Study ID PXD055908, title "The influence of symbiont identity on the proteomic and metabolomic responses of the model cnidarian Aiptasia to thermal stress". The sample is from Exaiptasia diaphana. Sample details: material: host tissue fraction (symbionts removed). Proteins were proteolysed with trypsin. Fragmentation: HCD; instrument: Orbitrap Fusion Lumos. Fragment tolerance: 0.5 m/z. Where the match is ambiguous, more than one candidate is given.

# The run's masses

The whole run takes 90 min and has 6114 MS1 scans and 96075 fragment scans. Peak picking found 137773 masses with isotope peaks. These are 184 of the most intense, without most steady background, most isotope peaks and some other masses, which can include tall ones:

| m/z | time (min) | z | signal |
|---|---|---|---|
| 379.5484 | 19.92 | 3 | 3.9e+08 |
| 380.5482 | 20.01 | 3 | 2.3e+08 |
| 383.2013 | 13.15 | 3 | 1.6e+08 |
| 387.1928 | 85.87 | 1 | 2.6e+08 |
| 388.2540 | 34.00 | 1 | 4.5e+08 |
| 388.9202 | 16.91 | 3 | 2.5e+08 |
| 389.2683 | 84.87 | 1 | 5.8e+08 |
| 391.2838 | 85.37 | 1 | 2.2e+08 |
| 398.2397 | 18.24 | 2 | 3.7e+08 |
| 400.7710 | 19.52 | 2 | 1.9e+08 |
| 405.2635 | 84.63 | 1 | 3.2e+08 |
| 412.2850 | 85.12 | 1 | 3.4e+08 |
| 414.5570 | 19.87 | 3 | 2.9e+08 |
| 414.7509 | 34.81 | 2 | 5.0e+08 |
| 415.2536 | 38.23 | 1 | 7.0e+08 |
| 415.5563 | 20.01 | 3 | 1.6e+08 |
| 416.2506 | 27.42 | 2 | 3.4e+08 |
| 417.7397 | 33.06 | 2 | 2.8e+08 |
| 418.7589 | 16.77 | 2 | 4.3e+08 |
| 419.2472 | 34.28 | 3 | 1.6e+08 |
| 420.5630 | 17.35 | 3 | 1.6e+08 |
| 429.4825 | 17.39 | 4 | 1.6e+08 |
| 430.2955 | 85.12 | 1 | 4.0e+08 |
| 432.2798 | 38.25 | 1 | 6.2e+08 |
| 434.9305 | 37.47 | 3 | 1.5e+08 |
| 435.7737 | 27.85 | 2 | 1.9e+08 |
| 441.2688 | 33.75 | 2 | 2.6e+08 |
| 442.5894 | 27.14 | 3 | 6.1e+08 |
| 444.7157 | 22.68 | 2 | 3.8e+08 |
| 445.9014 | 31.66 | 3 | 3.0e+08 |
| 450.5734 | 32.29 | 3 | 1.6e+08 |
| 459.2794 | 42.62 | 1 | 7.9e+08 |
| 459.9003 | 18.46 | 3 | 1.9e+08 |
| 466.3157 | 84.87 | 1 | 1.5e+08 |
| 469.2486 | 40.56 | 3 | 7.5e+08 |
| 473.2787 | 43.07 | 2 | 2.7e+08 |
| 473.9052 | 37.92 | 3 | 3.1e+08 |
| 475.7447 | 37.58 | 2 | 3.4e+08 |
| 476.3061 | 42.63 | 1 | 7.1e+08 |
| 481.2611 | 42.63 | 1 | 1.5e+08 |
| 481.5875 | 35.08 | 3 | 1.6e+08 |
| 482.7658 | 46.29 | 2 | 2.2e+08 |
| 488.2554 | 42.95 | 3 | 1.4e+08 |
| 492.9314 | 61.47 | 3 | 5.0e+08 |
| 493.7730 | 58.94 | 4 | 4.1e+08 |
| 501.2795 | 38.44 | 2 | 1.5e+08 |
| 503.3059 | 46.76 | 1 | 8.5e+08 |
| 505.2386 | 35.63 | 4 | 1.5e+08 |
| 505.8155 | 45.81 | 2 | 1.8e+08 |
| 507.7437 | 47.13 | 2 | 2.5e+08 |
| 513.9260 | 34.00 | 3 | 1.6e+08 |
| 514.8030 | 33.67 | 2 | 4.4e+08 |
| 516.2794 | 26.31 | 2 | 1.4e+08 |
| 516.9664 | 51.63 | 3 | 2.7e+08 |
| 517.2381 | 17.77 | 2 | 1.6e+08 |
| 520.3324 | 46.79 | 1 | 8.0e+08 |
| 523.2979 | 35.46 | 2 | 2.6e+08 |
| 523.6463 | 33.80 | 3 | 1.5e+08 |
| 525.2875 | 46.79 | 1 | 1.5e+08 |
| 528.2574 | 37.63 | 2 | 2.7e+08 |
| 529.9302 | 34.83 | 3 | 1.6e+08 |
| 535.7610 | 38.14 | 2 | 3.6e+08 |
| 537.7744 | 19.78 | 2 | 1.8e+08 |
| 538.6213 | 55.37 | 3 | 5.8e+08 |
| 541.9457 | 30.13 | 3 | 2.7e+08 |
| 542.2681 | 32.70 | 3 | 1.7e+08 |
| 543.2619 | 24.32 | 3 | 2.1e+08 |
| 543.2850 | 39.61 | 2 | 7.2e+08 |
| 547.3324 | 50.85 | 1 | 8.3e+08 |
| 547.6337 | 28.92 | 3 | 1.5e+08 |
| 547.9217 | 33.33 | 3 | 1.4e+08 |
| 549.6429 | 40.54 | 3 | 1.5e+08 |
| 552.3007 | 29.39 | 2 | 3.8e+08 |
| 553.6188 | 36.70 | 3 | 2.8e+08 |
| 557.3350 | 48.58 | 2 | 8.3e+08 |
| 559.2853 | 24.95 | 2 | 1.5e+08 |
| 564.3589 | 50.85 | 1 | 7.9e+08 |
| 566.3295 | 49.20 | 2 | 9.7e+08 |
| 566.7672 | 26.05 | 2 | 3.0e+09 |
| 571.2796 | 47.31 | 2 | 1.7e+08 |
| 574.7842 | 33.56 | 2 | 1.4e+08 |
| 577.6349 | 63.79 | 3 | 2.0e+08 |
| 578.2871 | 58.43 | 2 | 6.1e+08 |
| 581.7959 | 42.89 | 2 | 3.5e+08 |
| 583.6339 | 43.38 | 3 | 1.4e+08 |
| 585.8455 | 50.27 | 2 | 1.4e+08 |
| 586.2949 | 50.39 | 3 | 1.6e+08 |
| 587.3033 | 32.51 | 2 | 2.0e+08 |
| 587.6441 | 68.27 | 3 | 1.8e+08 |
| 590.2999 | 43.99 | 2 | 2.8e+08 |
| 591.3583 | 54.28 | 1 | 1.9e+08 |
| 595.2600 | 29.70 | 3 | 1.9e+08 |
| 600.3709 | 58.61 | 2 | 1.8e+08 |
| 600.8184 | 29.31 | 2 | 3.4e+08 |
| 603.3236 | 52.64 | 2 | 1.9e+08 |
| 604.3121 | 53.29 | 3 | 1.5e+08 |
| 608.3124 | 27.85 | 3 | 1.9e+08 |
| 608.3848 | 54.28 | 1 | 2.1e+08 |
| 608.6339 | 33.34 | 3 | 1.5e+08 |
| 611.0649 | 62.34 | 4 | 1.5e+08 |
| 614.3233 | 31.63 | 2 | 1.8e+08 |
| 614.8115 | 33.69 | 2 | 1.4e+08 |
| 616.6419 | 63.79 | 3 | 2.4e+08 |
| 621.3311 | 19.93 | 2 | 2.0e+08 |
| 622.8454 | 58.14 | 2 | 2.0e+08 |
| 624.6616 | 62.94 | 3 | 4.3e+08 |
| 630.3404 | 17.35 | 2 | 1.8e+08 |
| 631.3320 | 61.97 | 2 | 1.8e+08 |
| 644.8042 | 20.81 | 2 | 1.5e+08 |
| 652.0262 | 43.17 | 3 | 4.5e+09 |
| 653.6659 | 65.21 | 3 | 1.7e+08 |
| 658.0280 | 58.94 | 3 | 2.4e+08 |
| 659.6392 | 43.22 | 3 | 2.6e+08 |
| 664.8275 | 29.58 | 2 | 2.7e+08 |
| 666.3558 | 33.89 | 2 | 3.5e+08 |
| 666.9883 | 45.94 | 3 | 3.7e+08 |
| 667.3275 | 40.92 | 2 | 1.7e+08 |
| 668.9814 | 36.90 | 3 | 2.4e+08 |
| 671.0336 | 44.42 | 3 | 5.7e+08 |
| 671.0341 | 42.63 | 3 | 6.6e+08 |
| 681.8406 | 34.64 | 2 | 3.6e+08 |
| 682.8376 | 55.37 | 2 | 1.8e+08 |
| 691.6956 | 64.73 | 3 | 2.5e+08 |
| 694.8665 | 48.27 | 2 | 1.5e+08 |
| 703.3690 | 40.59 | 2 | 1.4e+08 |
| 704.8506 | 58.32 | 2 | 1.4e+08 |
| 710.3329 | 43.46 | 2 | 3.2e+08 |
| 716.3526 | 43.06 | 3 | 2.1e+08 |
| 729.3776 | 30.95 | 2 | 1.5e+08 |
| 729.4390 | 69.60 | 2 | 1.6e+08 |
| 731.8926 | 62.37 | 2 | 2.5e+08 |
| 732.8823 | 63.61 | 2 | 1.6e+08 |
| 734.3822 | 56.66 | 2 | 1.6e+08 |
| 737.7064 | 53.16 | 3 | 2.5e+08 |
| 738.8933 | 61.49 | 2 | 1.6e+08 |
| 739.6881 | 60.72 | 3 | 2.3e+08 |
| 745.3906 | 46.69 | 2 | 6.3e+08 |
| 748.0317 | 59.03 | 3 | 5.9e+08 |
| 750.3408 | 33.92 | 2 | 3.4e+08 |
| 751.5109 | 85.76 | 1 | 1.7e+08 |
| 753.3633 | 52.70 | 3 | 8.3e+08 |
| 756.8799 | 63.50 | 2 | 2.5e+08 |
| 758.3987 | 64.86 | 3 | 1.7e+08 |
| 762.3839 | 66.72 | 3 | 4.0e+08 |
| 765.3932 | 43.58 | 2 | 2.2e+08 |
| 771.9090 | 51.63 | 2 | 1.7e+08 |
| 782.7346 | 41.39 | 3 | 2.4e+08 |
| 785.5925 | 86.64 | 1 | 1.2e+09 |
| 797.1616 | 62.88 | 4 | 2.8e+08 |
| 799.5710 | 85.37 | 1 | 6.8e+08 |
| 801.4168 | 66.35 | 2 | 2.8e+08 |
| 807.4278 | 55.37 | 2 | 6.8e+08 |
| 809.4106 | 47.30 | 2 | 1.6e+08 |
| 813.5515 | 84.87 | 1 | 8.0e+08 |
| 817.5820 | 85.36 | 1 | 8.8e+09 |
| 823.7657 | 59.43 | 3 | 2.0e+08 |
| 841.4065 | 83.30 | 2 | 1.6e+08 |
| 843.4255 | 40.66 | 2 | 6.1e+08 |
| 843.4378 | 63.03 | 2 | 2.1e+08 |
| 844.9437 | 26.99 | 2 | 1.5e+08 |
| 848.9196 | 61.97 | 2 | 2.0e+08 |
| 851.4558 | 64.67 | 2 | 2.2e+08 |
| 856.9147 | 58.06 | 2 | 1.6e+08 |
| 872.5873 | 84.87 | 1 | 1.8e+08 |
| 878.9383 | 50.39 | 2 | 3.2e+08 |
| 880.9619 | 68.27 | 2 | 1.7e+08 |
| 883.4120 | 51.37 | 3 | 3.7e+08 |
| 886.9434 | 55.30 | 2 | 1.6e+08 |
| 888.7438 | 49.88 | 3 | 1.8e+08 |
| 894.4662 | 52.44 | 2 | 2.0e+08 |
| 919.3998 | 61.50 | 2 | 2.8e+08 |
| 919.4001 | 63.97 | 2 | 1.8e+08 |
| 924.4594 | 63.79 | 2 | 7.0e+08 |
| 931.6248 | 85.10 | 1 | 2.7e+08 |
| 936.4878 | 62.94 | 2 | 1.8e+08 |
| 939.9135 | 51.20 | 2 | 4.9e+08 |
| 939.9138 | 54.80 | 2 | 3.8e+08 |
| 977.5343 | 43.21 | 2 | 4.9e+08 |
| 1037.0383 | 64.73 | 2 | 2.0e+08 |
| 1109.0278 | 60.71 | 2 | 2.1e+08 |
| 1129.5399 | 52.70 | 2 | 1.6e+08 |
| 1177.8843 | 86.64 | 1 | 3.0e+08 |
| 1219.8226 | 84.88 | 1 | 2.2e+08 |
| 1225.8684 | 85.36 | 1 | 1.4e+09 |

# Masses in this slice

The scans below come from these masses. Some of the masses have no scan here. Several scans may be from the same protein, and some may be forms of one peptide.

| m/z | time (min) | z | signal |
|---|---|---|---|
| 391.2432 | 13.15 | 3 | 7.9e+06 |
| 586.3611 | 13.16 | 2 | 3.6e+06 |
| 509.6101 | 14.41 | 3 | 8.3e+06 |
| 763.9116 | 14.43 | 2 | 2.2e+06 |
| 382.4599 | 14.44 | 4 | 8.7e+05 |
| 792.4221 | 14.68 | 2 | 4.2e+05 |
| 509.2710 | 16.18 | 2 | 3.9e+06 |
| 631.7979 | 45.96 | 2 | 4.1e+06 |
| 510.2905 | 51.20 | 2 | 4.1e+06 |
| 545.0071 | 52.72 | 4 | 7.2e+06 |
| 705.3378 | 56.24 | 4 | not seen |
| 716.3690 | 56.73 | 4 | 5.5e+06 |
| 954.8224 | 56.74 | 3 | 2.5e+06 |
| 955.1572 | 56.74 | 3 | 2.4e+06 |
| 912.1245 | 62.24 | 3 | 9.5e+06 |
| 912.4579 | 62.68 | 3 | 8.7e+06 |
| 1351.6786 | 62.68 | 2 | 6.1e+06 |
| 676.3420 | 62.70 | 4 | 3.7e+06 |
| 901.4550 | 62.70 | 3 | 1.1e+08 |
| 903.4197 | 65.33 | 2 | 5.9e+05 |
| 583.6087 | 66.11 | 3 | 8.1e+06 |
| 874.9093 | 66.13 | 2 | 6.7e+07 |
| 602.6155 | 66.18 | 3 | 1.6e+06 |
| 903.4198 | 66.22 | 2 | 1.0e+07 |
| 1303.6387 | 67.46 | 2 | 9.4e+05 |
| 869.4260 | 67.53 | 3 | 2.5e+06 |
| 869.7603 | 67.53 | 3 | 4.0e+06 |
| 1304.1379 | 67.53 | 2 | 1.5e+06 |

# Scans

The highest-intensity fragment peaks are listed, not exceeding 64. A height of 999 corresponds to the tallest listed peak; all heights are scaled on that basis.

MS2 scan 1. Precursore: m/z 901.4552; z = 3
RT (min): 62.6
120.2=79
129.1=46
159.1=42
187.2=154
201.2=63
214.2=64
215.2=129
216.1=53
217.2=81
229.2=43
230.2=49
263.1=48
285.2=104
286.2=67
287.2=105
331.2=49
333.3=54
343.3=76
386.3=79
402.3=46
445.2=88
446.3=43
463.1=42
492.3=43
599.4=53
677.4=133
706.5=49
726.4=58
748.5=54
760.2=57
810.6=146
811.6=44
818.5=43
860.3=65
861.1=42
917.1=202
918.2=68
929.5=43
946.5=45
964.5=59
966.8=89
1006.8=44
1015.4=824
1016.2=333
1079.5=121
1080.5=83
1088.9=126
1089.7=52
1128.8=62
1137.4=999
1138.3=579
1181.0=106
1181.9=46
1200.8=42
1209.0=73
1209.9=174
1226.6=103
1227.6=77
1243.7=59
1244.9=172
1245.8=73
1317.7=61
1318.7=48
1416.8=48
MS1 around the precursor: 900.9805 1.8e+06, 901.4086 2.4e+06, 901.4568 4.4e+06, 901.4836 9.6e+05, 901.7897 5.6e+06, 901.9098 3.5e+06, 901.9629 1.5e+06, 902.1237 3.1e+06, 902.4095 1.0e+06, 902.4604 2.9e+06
Rank 1: DVAGSPFPVNVTAQEAVSEVGRPYGR
Conf.: very strong
Also possible: none close
Assignments:
492.3 → y4
810.6 → y15(2+)
860.3 → y16(2+)
917.1 → y17(2+)
966.8 → y18(2+)
1015.4 → y19(2+)
677.4 → y19(3+)
1088.9 → y20(2+)
1137.4 → y21(2+)
1181.0 → y22(2+)
1244.9 → y24(2+)
343.3 → b4
1079.5 → y20-H2O(2+)
187.2 → a2
215.2 → b2 or y2-NH3
120.2 → imm. F

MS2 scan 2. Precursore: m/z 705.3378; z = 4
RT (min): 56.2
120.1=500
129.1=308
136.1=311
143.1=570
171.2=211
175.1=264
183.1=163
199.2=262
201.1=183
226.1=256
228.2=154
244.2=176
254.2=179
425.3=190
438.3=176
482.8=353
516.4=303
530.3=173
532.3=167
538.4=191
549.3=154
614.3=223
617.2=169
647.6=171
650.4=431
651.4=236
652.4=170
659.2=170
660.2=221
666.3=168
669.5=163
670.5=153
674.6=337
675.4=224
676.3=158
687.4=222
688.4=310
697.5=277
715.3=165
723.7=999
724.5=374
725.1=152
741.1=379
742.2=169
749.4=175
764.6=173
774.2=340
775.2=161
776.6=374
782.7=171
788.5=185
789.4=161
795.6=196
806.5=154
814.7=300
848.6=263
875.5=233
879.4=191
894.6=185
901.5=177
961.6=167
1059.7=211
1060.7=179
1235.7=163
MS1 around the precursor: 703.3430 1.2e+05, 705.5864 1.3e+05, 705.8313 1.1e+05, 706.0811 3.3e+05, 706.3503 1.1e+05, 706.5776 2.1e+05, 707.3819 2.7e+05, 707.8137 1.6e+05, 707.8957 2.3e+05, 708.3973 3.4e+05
Rank 1: LNSDM[+15.9949]SLTC[+57.0215]SFTPC[+57.0215]ETGIHLIHIR
Conf.: very strong
Also possible: none close
Assignments:
175.1 → y1
425.3 → y3
538.4 → y4
788.5 → y6
901.5 → y7
1059.7 → y9
530.3 → y9(2+)
723.7 → y12(2+)
482.8 → y12(3+)
774.2 → y13(2+)
516.4 → y13(3+)
228.2 → b2
687.4 → b12(2+)
749.4 → a7
120.1 → imm. F
1060.7 → y9 iso1

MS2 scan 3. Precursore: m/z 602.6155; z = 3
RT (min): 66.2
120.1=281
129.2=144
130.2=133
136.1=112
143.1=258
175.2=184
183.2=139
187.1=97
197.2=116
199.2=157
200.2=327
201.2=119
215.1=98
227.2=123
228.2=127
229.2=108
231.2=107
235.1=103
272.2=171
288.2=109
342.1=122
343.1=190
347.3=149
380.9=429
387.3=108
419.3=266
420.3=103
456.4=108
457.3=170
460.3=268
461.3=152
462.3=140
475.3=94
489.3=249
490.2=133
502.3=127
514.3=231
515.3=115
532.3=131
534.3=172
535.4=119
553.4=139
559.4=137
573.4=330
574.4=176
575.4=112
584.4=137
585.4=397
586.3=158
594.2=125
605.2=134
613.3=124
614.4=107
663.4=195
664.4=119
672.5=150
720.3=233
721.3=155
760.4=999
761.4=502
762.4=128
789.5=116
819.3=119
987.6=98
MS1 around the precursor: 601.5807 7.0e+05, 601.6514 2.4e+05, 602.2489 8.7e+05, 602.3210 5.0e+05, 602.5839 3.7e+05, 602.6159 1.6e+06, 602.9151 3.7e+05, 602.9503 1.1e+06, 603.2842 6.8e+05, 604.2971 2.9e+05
Rank 1: no confident match

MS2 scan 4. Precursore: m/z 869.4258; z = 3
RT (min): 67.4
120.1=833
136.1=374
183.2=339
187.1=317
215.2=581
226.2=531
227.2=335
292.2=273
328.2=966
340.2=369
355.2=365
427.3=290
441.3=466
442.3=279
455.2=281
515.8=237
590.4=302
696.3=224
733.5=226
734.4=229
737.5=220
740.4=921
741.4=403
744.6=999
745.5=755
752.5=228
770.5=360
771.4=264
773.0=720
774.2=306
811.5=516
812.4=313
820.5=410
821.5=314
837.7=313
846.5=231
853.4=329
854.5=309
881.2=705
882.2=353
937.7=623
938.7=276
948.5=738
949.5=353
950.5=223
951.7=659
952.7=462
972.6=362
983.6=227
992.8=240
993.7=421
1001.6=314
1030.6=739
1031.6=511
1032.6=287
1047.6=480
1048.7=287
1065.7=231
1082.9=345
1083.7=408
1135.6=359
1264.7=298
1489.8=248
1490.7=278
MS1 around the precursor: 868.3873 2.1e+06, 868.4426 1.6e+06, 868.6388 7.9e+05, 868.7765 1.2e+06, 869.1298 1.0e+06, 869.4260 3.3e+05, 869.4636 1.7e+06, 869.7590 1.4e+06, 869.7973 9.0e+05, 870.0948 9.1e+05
Rank 1: NPDGTVSVTFVPQEYGEYYLTVK
Conf.: strong
Also possible: none close
Assignments:
972.6 → y8
1135.6 → y9
1264.7 → y10
1489.8 → y12
770.5 → b8
846.5 → b16(2+)
992.8 → b18(2+)
752.5 → b8-H2O
853.4 → b9-H2O
983.6 → b18-H2O(2+)
120.1 → imm. F
136.1 → imm. Y
1490.7 → y12 iso1

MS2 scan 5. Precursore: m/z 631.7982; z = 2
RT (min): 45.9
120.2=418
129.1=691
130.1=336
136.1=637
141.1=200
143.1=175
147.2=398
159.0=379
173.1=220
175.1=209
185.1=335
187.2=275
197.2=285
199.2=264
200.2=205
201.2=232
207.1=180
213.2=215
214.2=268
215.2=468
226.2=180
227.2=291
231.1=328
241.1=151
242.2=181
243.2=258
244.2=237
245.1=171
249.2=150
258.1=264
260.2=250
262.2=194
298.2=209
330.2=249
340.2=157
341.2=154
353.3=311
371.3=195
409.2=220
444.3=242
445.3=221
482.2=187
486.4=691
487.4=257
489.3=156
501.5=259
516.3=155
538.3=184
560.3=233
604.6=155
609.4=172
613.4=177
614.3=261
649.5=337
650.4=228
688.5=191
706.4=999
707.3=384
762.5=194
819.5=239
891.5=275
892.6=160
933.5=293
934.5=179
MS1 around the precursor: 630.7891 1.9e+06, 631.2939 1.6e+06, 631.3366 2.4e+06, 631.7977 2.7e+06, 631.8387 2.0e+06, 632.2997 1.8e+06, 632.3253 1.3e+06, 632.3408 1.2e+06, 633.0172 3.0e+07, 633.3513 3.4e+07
Rank 1: DDVNLPAEFDK
Conf.: very strong
Also possible: none close
Assignments:
147.2 → y1
262.2 → y2
409.2 → y3
538.3 → y4
609.4 → y5
706.4 → y6
819.5 → y7
933.5 → y8
231.1 → b2
330.2 → b3
444.3 → b4
129.1 → y1-H2O
213.2 → b2-H2O
120.2 → imm. F
707.3 → y6 iso1
934.5 → y8 iso1

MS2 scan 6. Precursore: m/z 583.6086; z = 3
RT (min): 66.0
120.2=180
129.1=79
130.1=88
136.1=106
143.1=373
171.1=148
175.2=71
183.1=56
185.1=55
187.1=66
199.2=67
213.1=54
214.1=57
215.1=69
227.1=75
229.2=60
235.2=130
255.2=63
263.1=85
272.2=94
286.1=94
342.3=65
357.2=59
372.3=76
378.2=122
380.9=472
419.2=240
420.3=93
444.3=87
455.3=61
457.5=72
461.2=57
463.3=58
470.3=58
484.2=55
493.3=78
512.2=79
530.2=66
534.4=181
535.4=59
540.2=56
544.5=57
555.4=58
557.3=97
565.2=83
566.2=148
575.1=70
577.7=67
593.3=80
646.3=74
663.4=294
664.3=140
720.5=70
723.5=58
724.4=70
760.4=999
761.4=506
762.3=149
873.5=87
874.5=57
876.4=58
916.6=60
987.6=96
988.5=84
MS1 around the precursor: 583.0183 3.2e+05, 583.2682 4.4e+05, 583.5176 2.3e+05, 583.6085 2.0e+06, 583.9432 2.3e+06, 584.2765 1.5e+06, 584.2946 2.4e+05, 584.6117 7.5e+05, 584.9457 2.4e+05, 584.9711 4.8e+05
Rank 1: GLDFDDVNLPEDFPR
Conf.: very strong
Also possible: none close
Assignments:
175.2 → y1
272.2 → y2
419.2 → y3
534.4 → y4
663.4 → y5
760.4 → y6
380.9 → y6(2+)
873.5 → y7
987.6 → y8
171.1 → b2
286.1 → b3
876.4 → b8
255.2 → y2-NH3
530.2 → b5-H2O
143.1 → a2
120.2 → imm. F
420.3 → y3 iso1
535.4 → y4 iso1
664.3 → y5 iso1
761.4 → y6 iso1
874.5 → y7 iso1

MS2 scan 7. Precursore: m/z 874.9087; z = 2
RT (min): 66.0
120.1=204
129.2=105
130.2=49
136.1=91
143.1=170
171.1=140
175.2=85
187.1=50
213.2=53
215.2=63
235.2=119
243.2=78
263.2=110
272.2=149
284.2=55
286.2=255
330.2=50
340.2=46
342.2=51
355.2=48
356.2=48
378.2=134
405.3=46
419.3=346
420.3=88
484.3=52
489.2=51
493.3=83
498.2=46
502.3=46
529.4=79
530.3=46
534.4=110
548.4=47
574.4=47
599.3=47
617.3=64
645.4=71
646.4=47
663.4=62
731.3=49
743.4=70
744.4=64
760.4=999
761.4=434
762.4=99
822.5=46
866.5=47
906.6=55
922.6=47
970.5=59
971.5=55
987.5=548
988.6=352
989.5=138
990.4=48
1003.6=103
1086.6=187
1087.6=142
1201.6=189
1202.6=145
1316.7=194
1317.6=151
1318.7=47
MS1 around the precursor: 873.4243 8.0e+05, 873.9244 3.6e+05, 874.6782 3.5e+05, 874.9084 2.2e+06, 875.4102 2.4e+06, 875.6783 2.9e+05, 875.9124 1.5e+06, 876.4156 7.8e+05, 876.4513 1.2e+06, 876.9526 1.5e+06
The same neutral mass as scan 6, in a different charge state and at about the same time. The peaks in common include scan 6's b2, b3, y1, y2, y3, y4, y6 and y8.
Rank 1: GLDFDDVNLPEDFPR
Conf.: very strong
Also possible: none close
Assignments:
175.2 → y1
272.2 → y2
419.3 → y3
534.4 → y4
760.4 → y6
987.5 → y8
1201.6 → y10
1316.7 → y11
171.1 → b2
286.2 → b3
548.4 → b5
989.5 → b9
743.4 → y6-NH3
970.5 → y8-NH3
143.1 → a2
405.3 → a4
1086.6 → y9 or b10
120.1 → imm. F
420.3 → y3 iso1
761.4 → y6 iso1
988.6 → y8 iso1
990.4 → b9 iso1
1202.6 → y10 iso1
1317.6 → y11 iso1

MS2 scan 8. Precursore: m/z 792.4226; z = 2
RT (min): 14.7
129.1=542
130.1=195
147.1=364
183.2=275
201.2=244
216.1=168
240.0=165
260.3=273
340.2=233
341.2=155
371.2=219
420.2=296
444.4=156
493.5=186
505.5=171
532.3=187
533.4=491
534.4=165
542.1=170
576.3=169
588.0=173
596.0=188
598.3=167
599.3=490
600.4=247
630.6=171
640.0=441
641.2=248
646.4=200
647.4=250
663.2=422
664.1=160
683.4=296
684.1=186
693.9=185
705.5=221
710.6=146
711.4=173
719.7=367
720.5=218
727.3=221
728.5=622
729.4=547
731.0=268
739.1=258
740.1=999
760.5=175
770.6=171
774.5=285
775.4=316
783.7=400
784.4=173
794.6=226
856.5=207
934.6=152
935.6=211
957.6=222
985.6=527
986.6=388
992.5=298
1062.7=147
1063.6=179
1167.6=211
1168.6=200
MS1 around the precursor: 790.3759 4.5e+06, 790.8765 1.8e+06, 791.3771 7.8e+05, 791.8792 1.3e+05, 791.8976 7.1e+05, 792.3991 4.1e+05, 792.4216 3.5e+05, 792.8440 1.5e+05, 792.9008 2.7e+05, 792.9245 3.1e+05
Rank 1: RPSSNK[+57.0215]EEPIELK
Conf.: weak
Also possible: RPSSNKE[+57.0215]EPIELK, very weak
Too few site-determining ions to place the modification firmly.
Assignments under the best match:
147.1 → y1
260.3 → y2
599.3 → y5
728.5 → y6
727.3 → b6
856.5 → b7
985.6 → b8
493.5 → b8(2+)
663.2 → b11(2+)
719.7 → b12(2+)
711.4 → y6-NH3
129.1 → a1
957.6 → a8
783.7 → parent-H2O(2+)
600.4 → y5 iso1
986.6 → b8 iso1

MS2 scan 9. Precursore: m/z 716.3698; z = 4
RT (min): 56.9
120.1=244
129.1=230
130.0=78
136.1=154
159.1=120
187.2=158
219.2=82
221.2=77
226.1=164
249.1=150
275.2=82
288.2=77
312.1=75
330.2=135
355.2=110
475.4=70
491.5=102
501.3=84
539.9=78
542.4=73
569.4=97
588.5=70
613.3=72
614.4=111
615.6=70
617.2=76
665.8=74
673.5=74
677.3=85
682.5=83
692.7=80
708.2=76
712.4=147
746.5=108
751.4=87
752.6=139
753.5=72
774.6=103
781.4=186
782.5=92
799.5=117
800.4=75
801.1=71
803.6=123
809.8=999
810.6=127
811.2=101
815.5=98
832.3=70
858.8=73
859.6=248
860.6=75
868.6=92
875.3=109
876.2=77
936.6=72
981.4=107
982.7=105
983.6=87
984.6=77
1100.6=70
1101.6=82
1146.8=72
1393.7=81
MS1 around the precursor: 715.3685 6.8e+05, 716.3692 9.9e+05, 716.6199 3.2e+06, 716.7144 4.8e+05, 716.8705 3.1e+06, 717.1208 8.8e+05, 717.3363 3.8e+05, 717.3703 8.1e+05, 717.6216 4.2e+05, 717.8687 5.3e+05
Rank 1: KNPDGTVSVTFVPQEYGEYYLTVKK
Conf.: very strong
Also possible: none close
Assignments:
275.2 → y2
475.4 → y4
588.5 → y5
751.4 → y6
1100.6 → y9
809.8 → y13(2+)
858.8 → y14(2+)
803.6 → y21(3+)
613.3 → b6
712.4 → b7
799.5 → b8
1146.8 → b11
129.1 → y1-H2O
226.1 → b2-NH3
781.4 → b8-H2O
981.4 → b10-H2O
614.4 → b12-H2O(2+)
312.1 → a3
120.1 → imm. F
136.1 → imm. Y
782.5 → b8-H2O iso1

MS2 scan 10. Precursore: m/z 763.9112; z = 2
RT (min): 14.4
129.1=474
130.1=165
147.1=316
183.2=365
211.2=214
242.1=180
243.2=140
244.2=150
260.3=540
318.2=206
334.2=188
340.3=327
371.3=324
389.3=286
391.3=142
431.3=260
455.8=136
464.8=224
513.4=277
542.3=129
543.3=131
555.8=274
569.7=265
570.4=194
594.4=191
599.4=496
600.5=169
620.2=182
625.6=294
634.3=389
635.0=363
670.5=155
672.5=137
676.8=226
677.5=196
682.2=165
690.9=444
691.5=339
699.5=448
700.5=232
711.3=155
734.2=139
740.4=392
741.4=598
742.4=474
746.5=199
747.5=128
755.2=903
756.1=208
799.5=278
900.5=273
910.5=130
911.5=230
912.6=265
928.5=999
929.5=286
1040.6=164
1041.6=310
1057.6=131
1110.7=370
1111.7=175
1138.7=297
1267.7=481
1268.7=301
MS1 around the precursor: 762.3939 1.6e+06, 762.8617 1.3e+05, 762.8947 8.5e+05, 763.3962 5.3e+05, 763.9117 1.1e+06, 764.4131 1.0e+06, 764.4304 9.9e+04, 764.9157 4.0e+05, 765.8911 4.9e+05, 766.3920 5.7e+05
Rank 1: RPSSNKEEPIELK
Conf.: very strong
Also possible: none close
Assignments:
147.1 → y1
260.3 → y2
389.3 → y3
599.4 → y5
542.3 → b5
670.5 → b6
799.5 → b7
928.5 → b8
464.8 → b8(2+)
513.4 → b9(2+)
1138.7 → b10
1267.7 → b11
634.3 → b11(2+)
690.9 → b12(2+)
242.1 → y2-H2O
371.3 → y3-H2O
910.5 → b8-H2O
911.5 → b8-NH3
129.1 → a1
900.5 → a8
755.2 → parent-H2O(2+)
600.5 → y5 iso1
929.5 → b8 iso1
1268.7 → b11 iso1

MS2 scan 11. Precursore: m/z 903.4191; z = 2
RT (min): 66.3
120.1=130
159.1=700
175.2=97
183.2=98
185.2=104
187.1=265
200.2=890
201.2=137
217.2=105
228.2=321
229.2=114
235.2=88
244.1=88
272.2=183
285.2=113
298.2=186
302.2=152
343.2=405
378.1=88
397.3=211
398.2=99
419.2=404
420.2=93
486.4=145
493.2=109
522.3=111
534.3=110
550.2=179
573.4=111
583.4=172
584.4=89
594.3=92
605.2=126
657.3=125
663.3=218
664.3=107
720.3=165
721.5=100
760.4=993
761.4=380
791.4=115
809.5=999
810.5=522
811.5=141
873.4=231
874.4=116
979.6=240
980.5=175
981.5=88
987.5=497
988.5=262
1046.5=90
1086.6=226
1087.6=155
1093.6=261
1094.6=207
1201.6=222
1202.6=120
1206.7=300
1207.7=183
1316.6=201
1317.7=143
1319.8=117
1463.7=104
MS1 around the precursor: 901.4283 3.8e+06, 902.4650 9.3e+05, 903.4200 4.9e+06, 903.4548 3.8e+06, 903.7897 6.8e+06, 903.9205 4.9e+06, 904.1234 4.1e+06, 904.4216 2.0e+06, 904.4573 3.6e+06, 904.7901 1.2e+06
Against scan 6, the neutral mass is about 57.02 Da heavier. The peaks in common include that scan's y1, y2, y3, y4, y5, y6, y7 and y8. Moved by the same mass: that scan's b2 to 228.2, b3 to 343.2.
Rank 1: [+57.0215]-GLDFDDVNLPEDFPR
Conf.: moderate
Also possible: none close
Assignments:
175.2 → y1
272.2 → y2
419.2 → y3
534.3 → y4
663.3 → y5
760.4 → y6
873.4 → y7
987.5 → y8
1086.6 → y9
1201.6 → y10
1316.6 → y11
1463.7 → y12
228.2 → b2
343.2 → b3
605.2 → b5
720.3 → b6
1046.5 → b9
200.2 → a2
120.1 → imm. F
420.2 → y3 iso1
664.3 → y5 iso1
721.5 → b6 iso1
761.4 → y6 iso1
874.4 → y7 iso1
988.5 → y8 iso1
1087.6 → y9 iso1
1202.6 → y10 iso1
1317.7 → y11 iso1

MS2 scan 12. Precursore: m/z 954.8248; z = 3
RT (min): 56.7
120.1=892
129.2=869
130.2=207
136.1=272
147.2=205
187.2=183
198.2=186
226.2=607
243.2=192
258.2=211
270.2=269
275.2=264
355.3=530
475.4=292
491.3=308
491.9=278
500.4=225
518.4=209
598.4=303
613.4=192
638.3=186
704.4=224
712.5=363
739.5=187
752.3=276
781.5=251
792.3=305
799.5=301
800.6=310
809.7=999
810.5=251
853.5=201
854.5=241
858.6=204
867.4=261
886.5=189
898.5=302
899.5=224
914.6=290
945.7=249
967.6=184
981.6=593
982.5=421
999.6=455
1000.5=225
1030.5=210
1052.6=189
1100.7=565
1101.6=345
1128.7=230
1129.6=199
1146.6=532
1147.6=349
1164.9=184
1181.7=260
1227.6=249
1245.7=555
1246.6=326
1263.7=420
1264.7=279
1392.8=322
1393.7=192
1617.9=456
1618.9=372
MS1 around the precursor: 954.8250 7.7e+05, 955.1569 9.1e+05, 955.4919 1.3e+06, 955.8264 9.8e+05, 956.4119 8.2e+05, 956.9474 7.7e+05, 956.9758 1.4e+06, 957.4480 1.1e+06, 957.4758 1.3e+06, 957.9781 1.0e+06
Same neutral mass as scan 9, in a different charge state and at about the same time. The peaks in common include scan 9's b6, b7, b8, b11, y2, y4, y9 and y13(2+).
Rank 1: KNPDGTVSVTFVPQEYGEYYLTVKK
Conf.: very strong
Also possible: none close
Assignments:
147.2 → y1
275.2 → y2
475.4 → y4
914.6 → y7
1100.7 → y9
1263.7 → y10
1392.8 → y11
1617.9 → y13
809.7 → y13(2+)
243.2 → b2
613.4 → b6
712.5 → b7
799.5 → b8
898.5 → b9
999.6 → b10
500.4 → b10(2+)
1146.6 → b11
800.6 → b15(2+)
129.2 → y1-H2O
258.2 → y2-NH3
226.2 → b2-NH3
781.5 → b8-H2O
981.6 → b10-H2O
1128.7 → b11-H2O
1227.6 → b12-H2O
120.1 → imm. F
136.1 → imm. Y
899.5 → b9 iso1
982.5 → b10-H2O iso1
1000.5 → b10 iso1
1101.6 → y9 iso1
1147.6 → b11 iso1
1264.7 → y10 iso1
1393.7 → y11 iso1
1618.9 → y13 iso1

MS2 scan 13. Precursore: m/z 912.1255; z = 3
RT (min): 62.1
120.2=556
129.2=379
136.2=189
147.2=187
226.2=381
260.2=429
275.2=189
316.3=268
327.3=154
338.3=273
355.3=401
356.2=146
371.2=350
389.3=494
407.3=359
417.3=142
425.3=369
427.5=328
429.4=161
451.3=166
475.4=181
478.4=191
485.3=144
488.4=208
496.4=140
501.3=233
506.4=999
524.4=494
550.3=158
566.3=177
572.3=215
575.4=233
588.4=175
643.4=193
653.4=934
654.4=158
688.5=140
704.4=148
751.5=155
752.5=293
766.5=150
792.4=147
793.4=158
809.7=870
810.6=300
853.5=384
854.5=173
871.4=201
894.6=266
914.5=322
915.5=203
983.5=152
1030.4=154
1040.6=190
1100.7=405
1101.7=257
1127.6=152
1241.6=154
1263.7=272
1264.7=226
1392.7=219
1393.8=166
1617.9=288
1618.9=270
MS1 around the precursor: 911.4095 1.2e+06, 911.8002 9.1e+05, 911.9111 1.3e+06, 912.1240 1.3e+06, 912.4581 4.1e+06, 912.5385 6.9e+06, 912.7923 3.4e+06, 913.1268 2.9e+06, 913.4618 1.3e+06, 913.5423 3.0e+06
Relative to scan 9, this peptide measures about 128.10 Da lighter. Recurring here: that scan's y2, y4, y5, y6, y9 and y13(2+). Moved by the same mass: scan 9's b6 to 485.3 (b5 here).
Rank 1: NPDGTVSVTFVPQEYGEYYLTVKK
Conf.: very strong
Also possible: none close
Assignments:
147.2 → y1
275.2 → y2
475.4 → y4
588.4 → y5
751.5 → y6
914.5 → y7
1100.7 → y9
1263.7 → y10
1392.7 → y11
1617.9 → y13
809.7 → y13(2+)
327.3 → b3
485.3 → b5
871.4 → b9
129.2 → y1-H2O
566.3 → b6-H2O
653.4 → b7-H2O
853.5 → b9-H2O
643.4 → a7
120.2 → imm. F
136.2 → imm. Y
915.5 → y7 iso1
1101.7 → y9 iso1
1264.7 → y10 iso1
1393.8 → y11 iso1
1618.9 → y13 iso1

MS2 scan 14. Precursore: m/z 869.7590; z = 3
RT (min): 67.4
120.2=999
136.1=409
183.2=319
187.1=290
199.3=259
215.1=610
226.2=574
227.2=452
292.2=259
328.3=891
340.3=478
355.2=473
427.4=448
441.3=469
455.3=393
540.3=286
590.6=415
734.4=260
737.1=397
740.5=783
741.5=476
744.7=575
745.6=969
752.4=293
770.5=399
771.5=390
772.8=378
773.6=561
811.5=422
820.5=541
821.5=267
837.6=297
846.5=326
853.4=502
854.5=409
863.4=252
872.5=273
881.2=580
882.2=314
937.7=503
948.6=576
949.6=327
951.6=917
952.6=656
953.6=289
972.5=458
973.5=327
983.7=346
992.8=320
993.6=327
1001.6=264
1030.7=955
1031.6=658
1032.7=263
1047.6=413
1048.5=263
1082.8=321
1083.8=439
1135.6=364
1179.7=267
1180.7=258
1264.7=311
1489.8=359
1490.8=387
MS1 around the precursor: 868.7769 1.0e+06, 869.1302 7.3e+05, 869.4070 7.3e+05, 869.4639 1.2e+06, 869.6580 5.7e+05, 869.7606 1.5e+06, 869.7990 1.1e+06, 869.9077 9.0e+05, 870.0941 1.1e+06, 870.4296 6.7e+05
Rank 1: NPDGTVSVTFVPQEYGEYYLTVK at M+1
Conf.: weak
Also possible: none close
Assignments:
972.5 → y8
1135.6 → y9
1264.7 → y10
1489.8 → y12
745.6 → y12(2+)
770.5 → b8
846.5 → b16(2+)
992.8 → b18(2+)
752.4 → b8-H2O
1001.6 → b10-NH3
837.6 → b16-H2O(2+)
983.7 → b18-H2O(2+)
863.4 → parent-H2O(3+)
120.2 → imm. F
136.1 → imm. Y
973.5 → y8 iso1
1490.8 → y12 iso1

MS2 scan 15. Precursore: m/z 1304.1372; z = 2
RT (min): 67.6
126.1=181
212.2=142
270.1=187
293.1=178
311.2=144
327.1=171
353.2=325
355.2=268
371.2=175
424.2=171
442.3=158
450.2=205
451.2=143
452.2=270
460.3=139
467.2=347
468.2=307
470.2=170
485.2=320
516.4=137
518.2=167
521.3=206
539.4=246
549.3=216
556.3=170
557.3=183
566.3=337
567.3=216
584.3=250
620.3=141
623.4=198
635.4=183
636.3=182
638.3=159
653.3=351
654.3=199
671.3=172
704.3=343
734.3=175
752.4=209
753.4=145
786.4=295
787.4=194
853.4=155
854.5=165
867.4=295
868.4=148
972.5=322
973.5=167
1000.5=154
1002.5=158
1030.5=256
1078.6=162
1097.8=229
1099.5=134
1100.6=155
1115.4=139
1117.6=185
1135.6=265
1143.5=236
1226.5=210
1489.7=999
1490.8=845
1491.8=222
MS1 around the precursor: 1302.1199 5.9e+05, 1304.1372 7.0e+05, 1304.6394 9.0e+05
Rank 1: NPDGTVSVTFVPQEYGEYYLTVK at M+1
Conf.: very strong
Also possible: none close
Assignments:
460.3 → y4
623.4 → y5
786.4 → y6
972.5 → y8
1135.6 → y9
1489.7 → y12
212.2 → b2
327.1 → b3
485.2 → b5
584.3 → b6
671.3 → b7
1117.6 → b11
442.3 → y4-H2O
467.2 → b5-H2O
566.3 → b6-H2O
653.3 → b7-H2O
752.4 → b8-H2O
853.4 → b9-H2O
854.5 → b9-NH3
1000.5 → b10-H2O
1099.5 → b11-H2O
1100.6 → b11-NH3
556.3 → a6
787.4 → y6 iso1
973.5 → y8 iso1
1490.8 → y12 iso1

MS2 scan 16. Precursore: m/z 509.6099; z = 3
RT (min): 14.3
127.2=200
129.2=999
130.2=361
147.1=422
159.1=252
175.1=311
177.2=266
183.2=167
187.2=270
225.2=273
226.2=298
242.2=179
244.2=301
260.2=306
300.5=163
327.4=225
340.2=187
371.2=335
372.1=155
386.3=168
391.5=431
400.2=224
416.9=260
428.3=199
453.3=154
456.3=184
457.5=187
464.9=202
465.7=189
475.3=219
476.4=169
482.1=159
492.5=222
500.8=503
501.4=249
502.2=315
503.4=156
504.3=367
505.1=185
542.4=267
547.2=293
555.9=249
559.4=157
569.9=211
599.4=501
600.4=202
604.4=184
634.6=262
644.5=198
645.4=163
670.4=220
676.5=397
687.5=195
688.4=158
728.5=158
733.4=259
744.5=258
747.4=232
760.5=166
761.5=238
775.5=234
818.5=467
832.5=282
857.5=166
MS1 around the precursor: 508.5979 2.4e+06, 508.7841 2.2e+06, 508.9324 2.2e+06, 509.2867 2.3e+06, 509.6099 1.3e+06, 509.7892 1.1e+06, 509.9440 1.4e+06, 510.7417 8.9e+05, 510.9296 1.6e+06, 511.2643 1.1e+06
Same neutral mass as scan 10, at another charge and at about the same time. Recurring here: that scan's b5, b6, b8(2+), b11(2+), y1, y2 and y5.
Rank 1: RPSSNKEEPIELK
Conf.: very strong
Also possible: none close
Assignments:
147.1 → y1
260.2 → y2
502.2 → y4
599.4 → y5
728.5 → y6
857.5 → y7
542.4 → b5
670.4 → b6
464.9 → b8(2+)
569.9 → b10(2+)
634.6 → b11(2+)
242.2 → y2-H2O
371.2 → y3-H2O
226.2 → a2
129.2 → a1 or y1-H2O
400.2 → b7(2+) or a4
600.4 → y5 iso1

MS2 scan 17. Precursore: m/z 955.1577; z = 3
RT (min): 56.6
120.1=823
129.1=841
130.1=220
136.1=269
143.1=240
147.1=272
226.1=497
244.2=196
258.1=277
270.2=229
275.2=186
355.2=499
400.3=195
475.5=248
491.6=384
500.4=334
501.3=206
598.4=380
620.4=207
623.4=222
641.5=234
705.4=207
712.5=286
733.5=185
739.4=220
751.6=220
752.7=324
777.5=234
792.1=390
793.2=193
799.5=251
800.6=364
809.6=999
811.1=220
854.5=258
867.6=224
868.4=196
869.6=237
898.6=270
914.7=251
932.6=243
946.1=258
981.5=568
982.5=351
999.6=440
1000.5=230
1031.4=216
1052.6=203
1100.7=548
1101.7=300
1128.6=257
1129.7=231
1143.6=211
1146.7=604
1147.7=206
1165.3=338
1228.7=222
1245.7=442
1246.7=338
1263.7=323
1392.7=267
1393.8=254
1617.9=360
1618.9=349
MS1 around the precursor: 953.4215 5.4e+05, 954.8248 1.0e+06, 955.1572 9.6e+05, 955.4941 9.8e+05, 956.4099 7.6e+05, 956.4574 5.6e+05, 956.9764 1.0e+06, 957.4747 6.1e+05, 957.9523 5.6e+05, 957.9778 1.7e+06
Rank 1: KNPDGTVSVTFVPQEYGEYYLTVKK at M+1
Conf.: very strong
Also possible: none close
Assignments:
147.1 → y1
275.2 → y2
475.5 → y4
751.6 → y6
914.7 → y7
1100.7 → y9
1263.7 → y10
1392.7 → y11
1617.9 → y13
809.6 → y13(2+)
932.6 → y15(2+)
712.5 → b7
799.5 → b8
400.3 → b8(2+)
898.6 → b9
999.6 → b10
500.4 → b10(2+)
1146.7 → b11
623.4 → b12(2+)
800.6 → b15(2+)
129.1 → y1-H2O
733.5 → y6-H2O
226.1 → b2-NH3
981.5 → b10-H2O
1128.6 → b11-H2O
1228.7 → b12-NH3
120.1 → imm. F
136.1 → imm. Y
982.5 → b10-H2O iso1
1000.5 → b10 iso1
1101.7 → y9 iso1
1129.7 → b11-H2O iso1
1147.7 → b11 iso1
1393.8 → y11 iso1
1618.9 → y13 iso1

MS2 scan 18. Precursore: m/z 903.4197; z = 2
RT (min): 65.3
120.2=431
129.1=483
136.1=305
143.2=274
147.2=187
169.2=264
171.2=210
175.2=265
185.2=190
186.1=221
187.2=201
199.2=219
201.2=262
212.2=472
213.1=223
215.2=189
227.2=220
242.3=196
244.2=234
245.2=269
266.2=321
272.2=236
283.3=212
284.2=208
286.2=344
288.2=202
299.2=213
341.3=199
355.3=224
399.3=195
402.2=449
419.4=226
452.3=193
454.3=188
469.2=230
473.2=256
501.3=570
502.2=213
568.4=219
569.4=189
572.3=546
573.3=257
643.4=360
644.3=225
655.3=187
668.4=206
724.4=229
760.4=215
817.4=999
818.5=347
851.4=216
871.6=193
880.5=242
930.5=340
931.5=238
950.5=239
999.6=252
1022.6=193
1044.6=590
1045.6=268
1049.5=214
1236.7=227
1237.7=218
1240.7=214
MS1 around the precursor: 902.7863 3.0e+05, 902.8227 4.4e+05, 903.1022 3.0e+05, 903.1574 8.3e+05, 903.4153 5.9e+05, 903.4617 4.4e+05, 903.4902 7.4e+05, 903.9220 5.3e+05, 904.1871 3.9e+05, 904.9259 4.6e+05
Rank 1: GLDFDDVNLPED[+57.0215]FPR
Conf.: weak
Also possible: GLDFDDVNLPE[+57.0215]DFPR, very weak
Too few site-determining ions to place the modification firmly.
Assignments under the best match:
175.2 → y1
272.2 → y2
419.4 → y3
817.4 → y6
930.5 → y7
1044.6 → y8
572.3 → y9(2+)
171.2 → b2
286.2 → b3
402.2 → y3-NH3
143.2 → a2
120.2 → imm. F
818.5 → y6 iso1
931.5 → y7 iso1
1045.6 → y8 iso1

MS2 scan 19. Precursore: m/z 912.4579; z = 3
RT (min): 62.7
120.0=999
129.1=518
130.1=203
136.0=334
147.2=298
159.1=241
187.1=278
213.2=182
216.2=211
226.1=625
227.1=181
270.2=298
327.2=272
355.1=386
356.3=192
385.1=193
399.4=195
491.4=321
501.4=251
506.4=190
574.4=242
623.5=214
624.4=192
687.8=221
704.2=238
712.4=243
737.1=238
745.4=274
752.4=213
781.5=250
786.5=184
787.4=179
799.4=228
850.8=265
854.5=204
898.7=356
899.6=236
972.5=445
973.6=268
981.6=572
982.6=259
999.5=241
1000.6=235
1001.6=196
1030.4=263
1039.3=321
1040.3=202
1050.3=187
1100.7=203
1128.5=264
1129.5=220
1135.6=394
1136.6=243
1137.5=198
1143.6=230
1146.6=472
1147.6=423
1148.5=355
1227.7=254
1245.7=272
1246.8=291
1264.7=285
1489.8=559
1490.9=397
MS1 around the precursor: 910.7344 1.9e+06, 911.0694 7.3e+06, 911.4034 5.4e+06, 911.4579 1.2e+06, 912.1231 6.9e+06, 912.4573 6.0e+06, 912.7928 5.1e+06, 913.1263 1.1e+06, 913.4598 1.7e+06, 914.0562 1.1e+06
Rank 1: KNPDGTVSVTFVPQEYGEYYLTVK at M+1
Conf.: very strong
Also possible: none close
Assignments:
147.2 → y1
786.5 → y6
972.5 → y8
1135.6 → y9
1264.7 → y10
1489.8 → y12
745.4 → y12(2+)
1246.8 → y22(2+)
712.4 → b7
799.4 → b8
999.5 → b10
1146.6 → b11
1245.7 → b12
129.1 → y1-H2O
781.5 → b8-H2O
981.6 → b10-H2O
1227.7 → b12-H2O
623.5 → y5 or b12(2+)
120.0 → imm. F
136.0 → imm. Y
973.6 → y8 iso1
982.6 → b10-H2O iso1
1136.6 → y9 iso1
1147.6 → b11 iso1
1490.9 → y12 iso1

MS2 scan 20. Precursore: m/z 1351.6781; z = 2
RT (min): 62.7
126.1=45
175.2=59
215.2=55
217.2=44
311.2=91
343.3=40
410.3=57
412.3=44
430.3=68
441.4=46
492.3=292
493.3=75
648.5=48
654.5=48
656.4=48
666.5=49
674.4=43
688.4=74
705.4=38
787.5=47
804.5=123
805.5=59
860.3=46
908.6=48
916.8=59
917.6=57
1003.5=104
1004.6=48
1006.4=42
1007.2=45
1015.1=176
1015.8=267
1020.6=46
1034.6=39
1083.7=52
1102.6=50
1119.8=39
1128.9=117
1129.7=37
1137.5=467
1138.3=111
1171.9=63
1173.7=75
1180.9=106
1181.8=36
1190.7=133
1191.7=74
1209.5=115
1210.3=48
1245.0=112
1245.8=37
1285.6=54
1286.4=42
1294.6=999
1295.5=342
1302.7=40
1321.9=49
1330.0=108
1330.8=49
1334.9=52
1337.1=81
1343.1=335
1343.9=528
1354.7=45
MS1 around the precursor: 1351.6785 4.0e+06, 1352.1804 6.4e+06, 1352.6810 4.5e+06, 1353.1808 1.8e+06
Same neutral mass as scan 1, in a different charge state and at about the same time. The peaks in common include scan 1's b4, y4, y19(2+), y21(2+), y22(2+) and y24(2+).
Rank 1: DVAGSPFPVNVTAQEAVSEVGRPYGR
Conf.: very strong
Also possible: none close
Assignments:
175.2 → y1
492.3 → y4
648.5 → y5
705.4 → y6
804.5 → y7
1020.6 → y9
1119.8 → y10
1190.7 → y11
1015.1 → y19(2+)
1137.5 → y21(2+)
1180.9 → y22(2+)
1209.5 → y23(2+)
1245.0 → y24(2+)
1294.6 → y25(2+)
343.3 → b4
430.3 → b5
674.4 → b7
1083.7 → b11
688.4 → y6-NH3
787.5 → y7-NH3
1003.5 → y9-NH3
1102.6 → y10-NH3
1173.7 → y11-NH3
1302.7 → y12-NH3
412.3 → b5-H2O
656.4 → b7-H2O
1343.1 → parent-H2O(2+)
493.3 → y4 iso1
805.5 → y7 iso1
1004.6 → y9-NH3 iso1
1191.7 → y11 iso1

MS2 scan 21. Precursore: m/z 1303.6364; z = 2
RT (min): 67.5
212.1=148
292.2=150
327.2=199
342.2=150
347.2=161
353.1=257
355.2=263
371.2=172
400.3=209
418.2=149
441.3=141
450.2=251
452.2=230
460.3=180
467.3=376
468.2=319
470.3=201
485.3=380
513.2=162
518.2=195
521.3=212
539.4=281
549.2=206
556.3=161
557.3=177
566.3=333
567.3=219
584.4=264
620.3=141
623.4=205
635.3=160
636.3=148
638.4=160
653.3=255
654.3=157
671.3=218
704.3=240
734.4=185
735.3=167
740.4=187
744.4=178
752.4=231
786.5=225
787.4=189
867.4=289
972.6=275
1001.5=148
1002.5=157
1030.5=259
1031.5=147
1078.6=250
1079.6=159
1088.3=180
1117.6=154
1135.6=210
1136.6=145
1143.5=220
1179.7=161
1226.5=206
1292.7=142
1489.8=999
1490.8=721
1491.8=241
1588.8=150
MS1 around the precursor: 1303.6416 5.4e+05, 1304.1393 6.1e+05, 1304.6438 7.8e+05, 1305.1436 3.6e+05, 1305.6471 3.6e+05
The same neutral mass as scan 4, in a different charge state and at about the same time. Shared peaks include scan 4's y8, y9 and y12.
Rank 1: NPDGTVSVTFVPQEYGEYYLTVK
Conf.: very strong
Also possible: none close
Assignments:
347.2 → y3
460.3 → y4
623.4 → y5
786.5 → y6
972.6 → y8
1135.6 → y9
1489.8 → y12
1588.8 → y13
212.1 → b2
327.2 → b3
485.3 → b5
584.4 → b6
671.3 → b7
1117.6 → b11
467.3 → b5-H2O
566.3 → b6-H2O
653.3 → b7-H2O
752.4 → b8-H2O
1001.5 → b10-NH3
556.3 → a6
1136.6 → y9 iso1
1490.8 → y12 iso1

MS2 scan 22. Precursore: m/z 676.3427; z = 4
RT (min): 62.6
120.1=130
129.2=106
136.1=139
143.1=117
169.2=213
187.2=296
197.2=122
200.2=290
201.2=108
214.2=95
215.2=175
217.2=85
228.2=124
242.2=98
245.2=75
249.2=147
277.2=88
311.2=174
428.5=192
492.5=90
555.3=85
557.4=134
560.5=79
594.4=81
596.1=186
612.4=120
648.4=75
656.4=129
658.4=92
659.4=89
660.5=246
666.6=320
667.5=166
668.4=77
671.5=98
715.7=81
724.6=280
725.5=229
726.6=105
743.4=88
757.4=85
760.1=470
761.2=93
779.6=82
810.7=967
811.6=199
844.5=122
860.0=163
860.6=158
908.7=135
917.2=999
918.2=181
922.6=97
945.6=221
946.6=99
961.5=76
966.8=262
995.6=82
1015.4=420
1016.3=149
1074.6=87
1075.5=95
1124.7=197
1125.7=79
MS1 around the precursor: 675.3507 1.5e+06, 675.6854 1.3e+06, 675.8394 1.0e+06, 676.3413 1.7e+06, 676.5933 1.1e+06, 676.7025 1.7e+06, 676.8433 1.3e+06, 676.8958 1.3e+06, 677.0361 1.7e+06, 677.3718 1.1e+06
Same neutral mass as scan 1, in a different charge state and at about the same time. Shared peaks include scan 1's y15(2+), y16(2+), y17(2+), y18(2+) and y19(2+).
Rank 1: DVAGSPFPVNVTAQEAVSEVGRPYGR
Conf.: very strong
Also possible: none close
Assignments:
648.4 → y5
560.5 → y10(2+)
596.1 → y11(2+)
660.5 → y12(2+)
724.6 → y13(2+)
760.1 → y14(2+)
810.7 → y15(2+)
860.0 → y16(2+)
917.2 → y17(2+)
966.8 → y18(2+)
1015.4 → y19(2+)
215.2 → b2
214.2 → y2-H2O
197.2 → b2-H2O
656.4 → b7-H2O
187.2 → a2
743.4 → a8
120.1 → imm. F
136.1 → imm. Y

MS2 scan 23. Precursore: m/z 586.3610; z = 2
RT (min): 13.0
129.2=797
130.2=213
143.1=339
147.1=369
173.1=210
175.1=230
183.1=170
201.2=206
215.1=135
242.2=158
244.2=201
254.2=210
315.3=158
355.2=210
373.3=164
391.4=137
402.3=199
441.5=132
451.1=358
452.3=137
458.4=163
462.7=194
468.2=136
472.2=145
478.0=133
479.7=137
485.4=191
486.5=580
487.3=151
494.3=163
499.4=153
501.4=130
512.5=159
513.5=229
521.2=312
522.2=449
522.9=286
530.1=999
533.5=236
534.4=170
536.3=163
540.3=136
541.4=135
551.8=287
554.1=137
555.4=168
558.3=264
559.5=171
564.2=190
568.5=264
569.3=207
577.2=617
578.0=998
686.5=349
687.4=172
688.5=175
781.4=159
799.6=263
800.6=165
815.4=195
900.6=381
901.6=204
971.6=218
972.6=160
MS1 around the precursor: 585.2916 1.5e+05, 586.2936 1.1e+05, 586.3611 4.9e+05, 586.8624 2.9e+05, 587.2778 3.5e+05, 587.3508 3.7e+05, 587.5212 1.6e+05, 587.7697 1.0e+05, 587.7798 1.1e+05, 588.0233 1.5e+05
Rank 1: LSATLKRPSAK
Conf.: very strong
Also possible: none close
Assignments:
147.1 → y1
402.3 → y4
558.3 → y5
686.5 → y6
799.6 → y7
900.6 → y8
451.1 → y8(2+)
971.6 → y9
530.1 → y10(2+)
201.2 → b2
373.3 → b4
129.2 → y1-H2O
183.1 → b2-H2O
254.2 → b3-H2O
355.2 → b4-H2O
173.1 → a2
244.2 → a3
458.4 → a5
486.5 → y9(2+) or b5
577.2 → parent-H2O(2+)
687.4 → y6 iso1
800.6 → y7 iso1
901.6 → y8 iso1
972.6 → y9 iso1

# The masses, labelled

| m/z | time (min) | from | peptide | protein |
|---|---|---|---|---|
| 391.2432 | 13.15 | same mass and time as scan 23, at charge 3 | LSATLKRPSAK | Calponin-homology (CH) domain-containing protein (A0A913WYH0) |
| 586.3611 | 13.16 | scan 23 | LSATLKRPSAK | Calponin-homology (CH) domain-containing protein (A0A913WYH0) |
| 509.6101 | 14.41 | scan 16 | RPSSNKEEPIELK | Calponin-homology (CH) domain-containing protein (A0A913WYH0) |
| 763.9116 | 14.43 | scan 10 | RPSSNKEEPIELK | Calponin-homology (CH) domain-containing protein (A0A913WYH0) |
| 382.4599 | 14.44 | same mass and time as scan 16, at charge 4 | RPSSNKEEPIELK | Calponin-homology (CH) domain-containing protein (A0A913WYH0) |
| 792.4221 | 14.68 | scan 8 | RPSSNK[+57.0215]EEPIELK (only a guess) | Calponin-homology (CH) domain-containing protein (A0A913WYH0), if the peptide is right |
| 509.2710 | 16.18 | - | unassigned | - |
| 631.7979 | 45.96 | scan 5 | DDVNLPAEFDK | Calponin-homology (CH) domain-containing protein (A0A913WYH0) |
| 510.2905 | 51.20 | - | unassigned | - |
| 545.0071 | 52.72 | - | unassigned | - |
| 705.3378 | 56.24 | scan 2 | LNSDM[+15.9949]SLTC[+57.0215]SFTPC[+57.0215]ETGIHLIHIR | Calponin-homology (CH) domain-containing protein (A0A913WYH0) |
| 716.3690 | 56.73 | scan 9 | KNPDGTVSVTFVPQEYGEYYLTVKK | Calponin-homology (CH) domain-containing protein (A0A913WYH0) |
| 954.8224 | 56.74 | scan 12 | KNPDGTVSVTFVPQEYGEYYLTVKK | Calponin-homology (CH) domain-containing protein (A0A913WYH0) |
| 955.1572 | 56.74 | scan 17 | KNPDGTVSVTFVPQEYGEYYLTVKK at M+1 | Calponin-homology (CH) domain-containing protein (A0A913WYH0) |
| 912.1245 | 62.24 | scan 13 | NPDGTVSVTFVPQEYGEYYLTVKK | Calponin-homology (CH) domain-containing protein (A0A913WYH0) |
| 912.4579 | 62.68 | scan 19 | KNPDGTVSVTFVPQEYGEYYLTVK at M+1 | Calponin-homology (CH) domain-containing protein (A0A913WYH0) |
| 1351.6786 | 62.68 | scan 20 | DVAGSPFPVNVTAQEAVSEVGRPYGR | Calponin-homology (CH) domain-containing protein (A0A913WYH0) |
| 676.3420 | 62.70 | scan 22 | DVAGSPFPVNVTAQEAVSEVGRPYGR | Calponin-homology (CH) domain-containing protein (A0A913WYH0) |
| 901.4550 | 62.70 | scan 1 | DVAGSPFPVNVTAQEAVSEVGRPYGR | Calponin-homology (CH) domain-containing protein (A0A913WYH0) |
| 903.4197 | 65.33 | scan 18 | GLDFDDVNLPED[+57.0215]FPR (only a guess) | Calponin-homology (CH) domain-containing protein (A0A913WYH0), if the peptide is right |
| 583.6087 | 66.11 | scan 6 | GLDFDDVNLPEDFPR | Calponin-homology (CH) domain-containing protein (A0A913WYH0) |
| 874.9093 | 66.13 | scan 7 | GLDFDDVNLPEDFPR | Calponin-homology (CH) domain-containing protein (A0A913WYH0) |
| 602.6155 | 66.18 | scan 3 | unassigned | - |
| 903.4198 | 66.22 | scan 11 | [+57.0215]-GLDFDDVNLPEDFPR (uncertain) | Calponin-homology (CH) domain-containing protein (A0A913WYH0), if the peptide is right |
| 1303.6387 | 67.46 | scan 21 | NPDGTVSVTFVPQEYGEYYLTVK | Calponin-homology (CH) domain-containing protein (A0A913WYH0) |
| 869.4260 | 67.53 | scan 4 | NPDGTVSVTFVPQEYGEYYLTVK | Calponin-homology (CH) domain-containing protein (A0A913WYH0) |
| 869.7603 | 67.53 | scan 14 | NPDGTVSVTFVPQEYGEYYLTVK at M+1 (uncertain) | Calponin-homology (CH) domain-containing protein (A0A913WYH0), if the peptide is right |
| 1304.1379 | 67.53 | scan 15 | NPDGTVSVTFVPQEYGEYYLTVK at M+1 | Calponin-homology (CH) domain-containing protein (A0A913WYH0) |

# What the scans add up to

- Scans 1, 2, 4, 5, 6, 7, 9, 10, 12, 13, 15, 16, 17, 19, 20, 21, 22 and 23: 10 peptides of Calponin-homology (CH) domain-containing protein (A0A913WYH0). These scans cover residues 2158-2182, 2217-2227, 2234-2270 and 2275-2326 of its 3233 residues. Scans 8, 11, 14 and 18 may belong here too.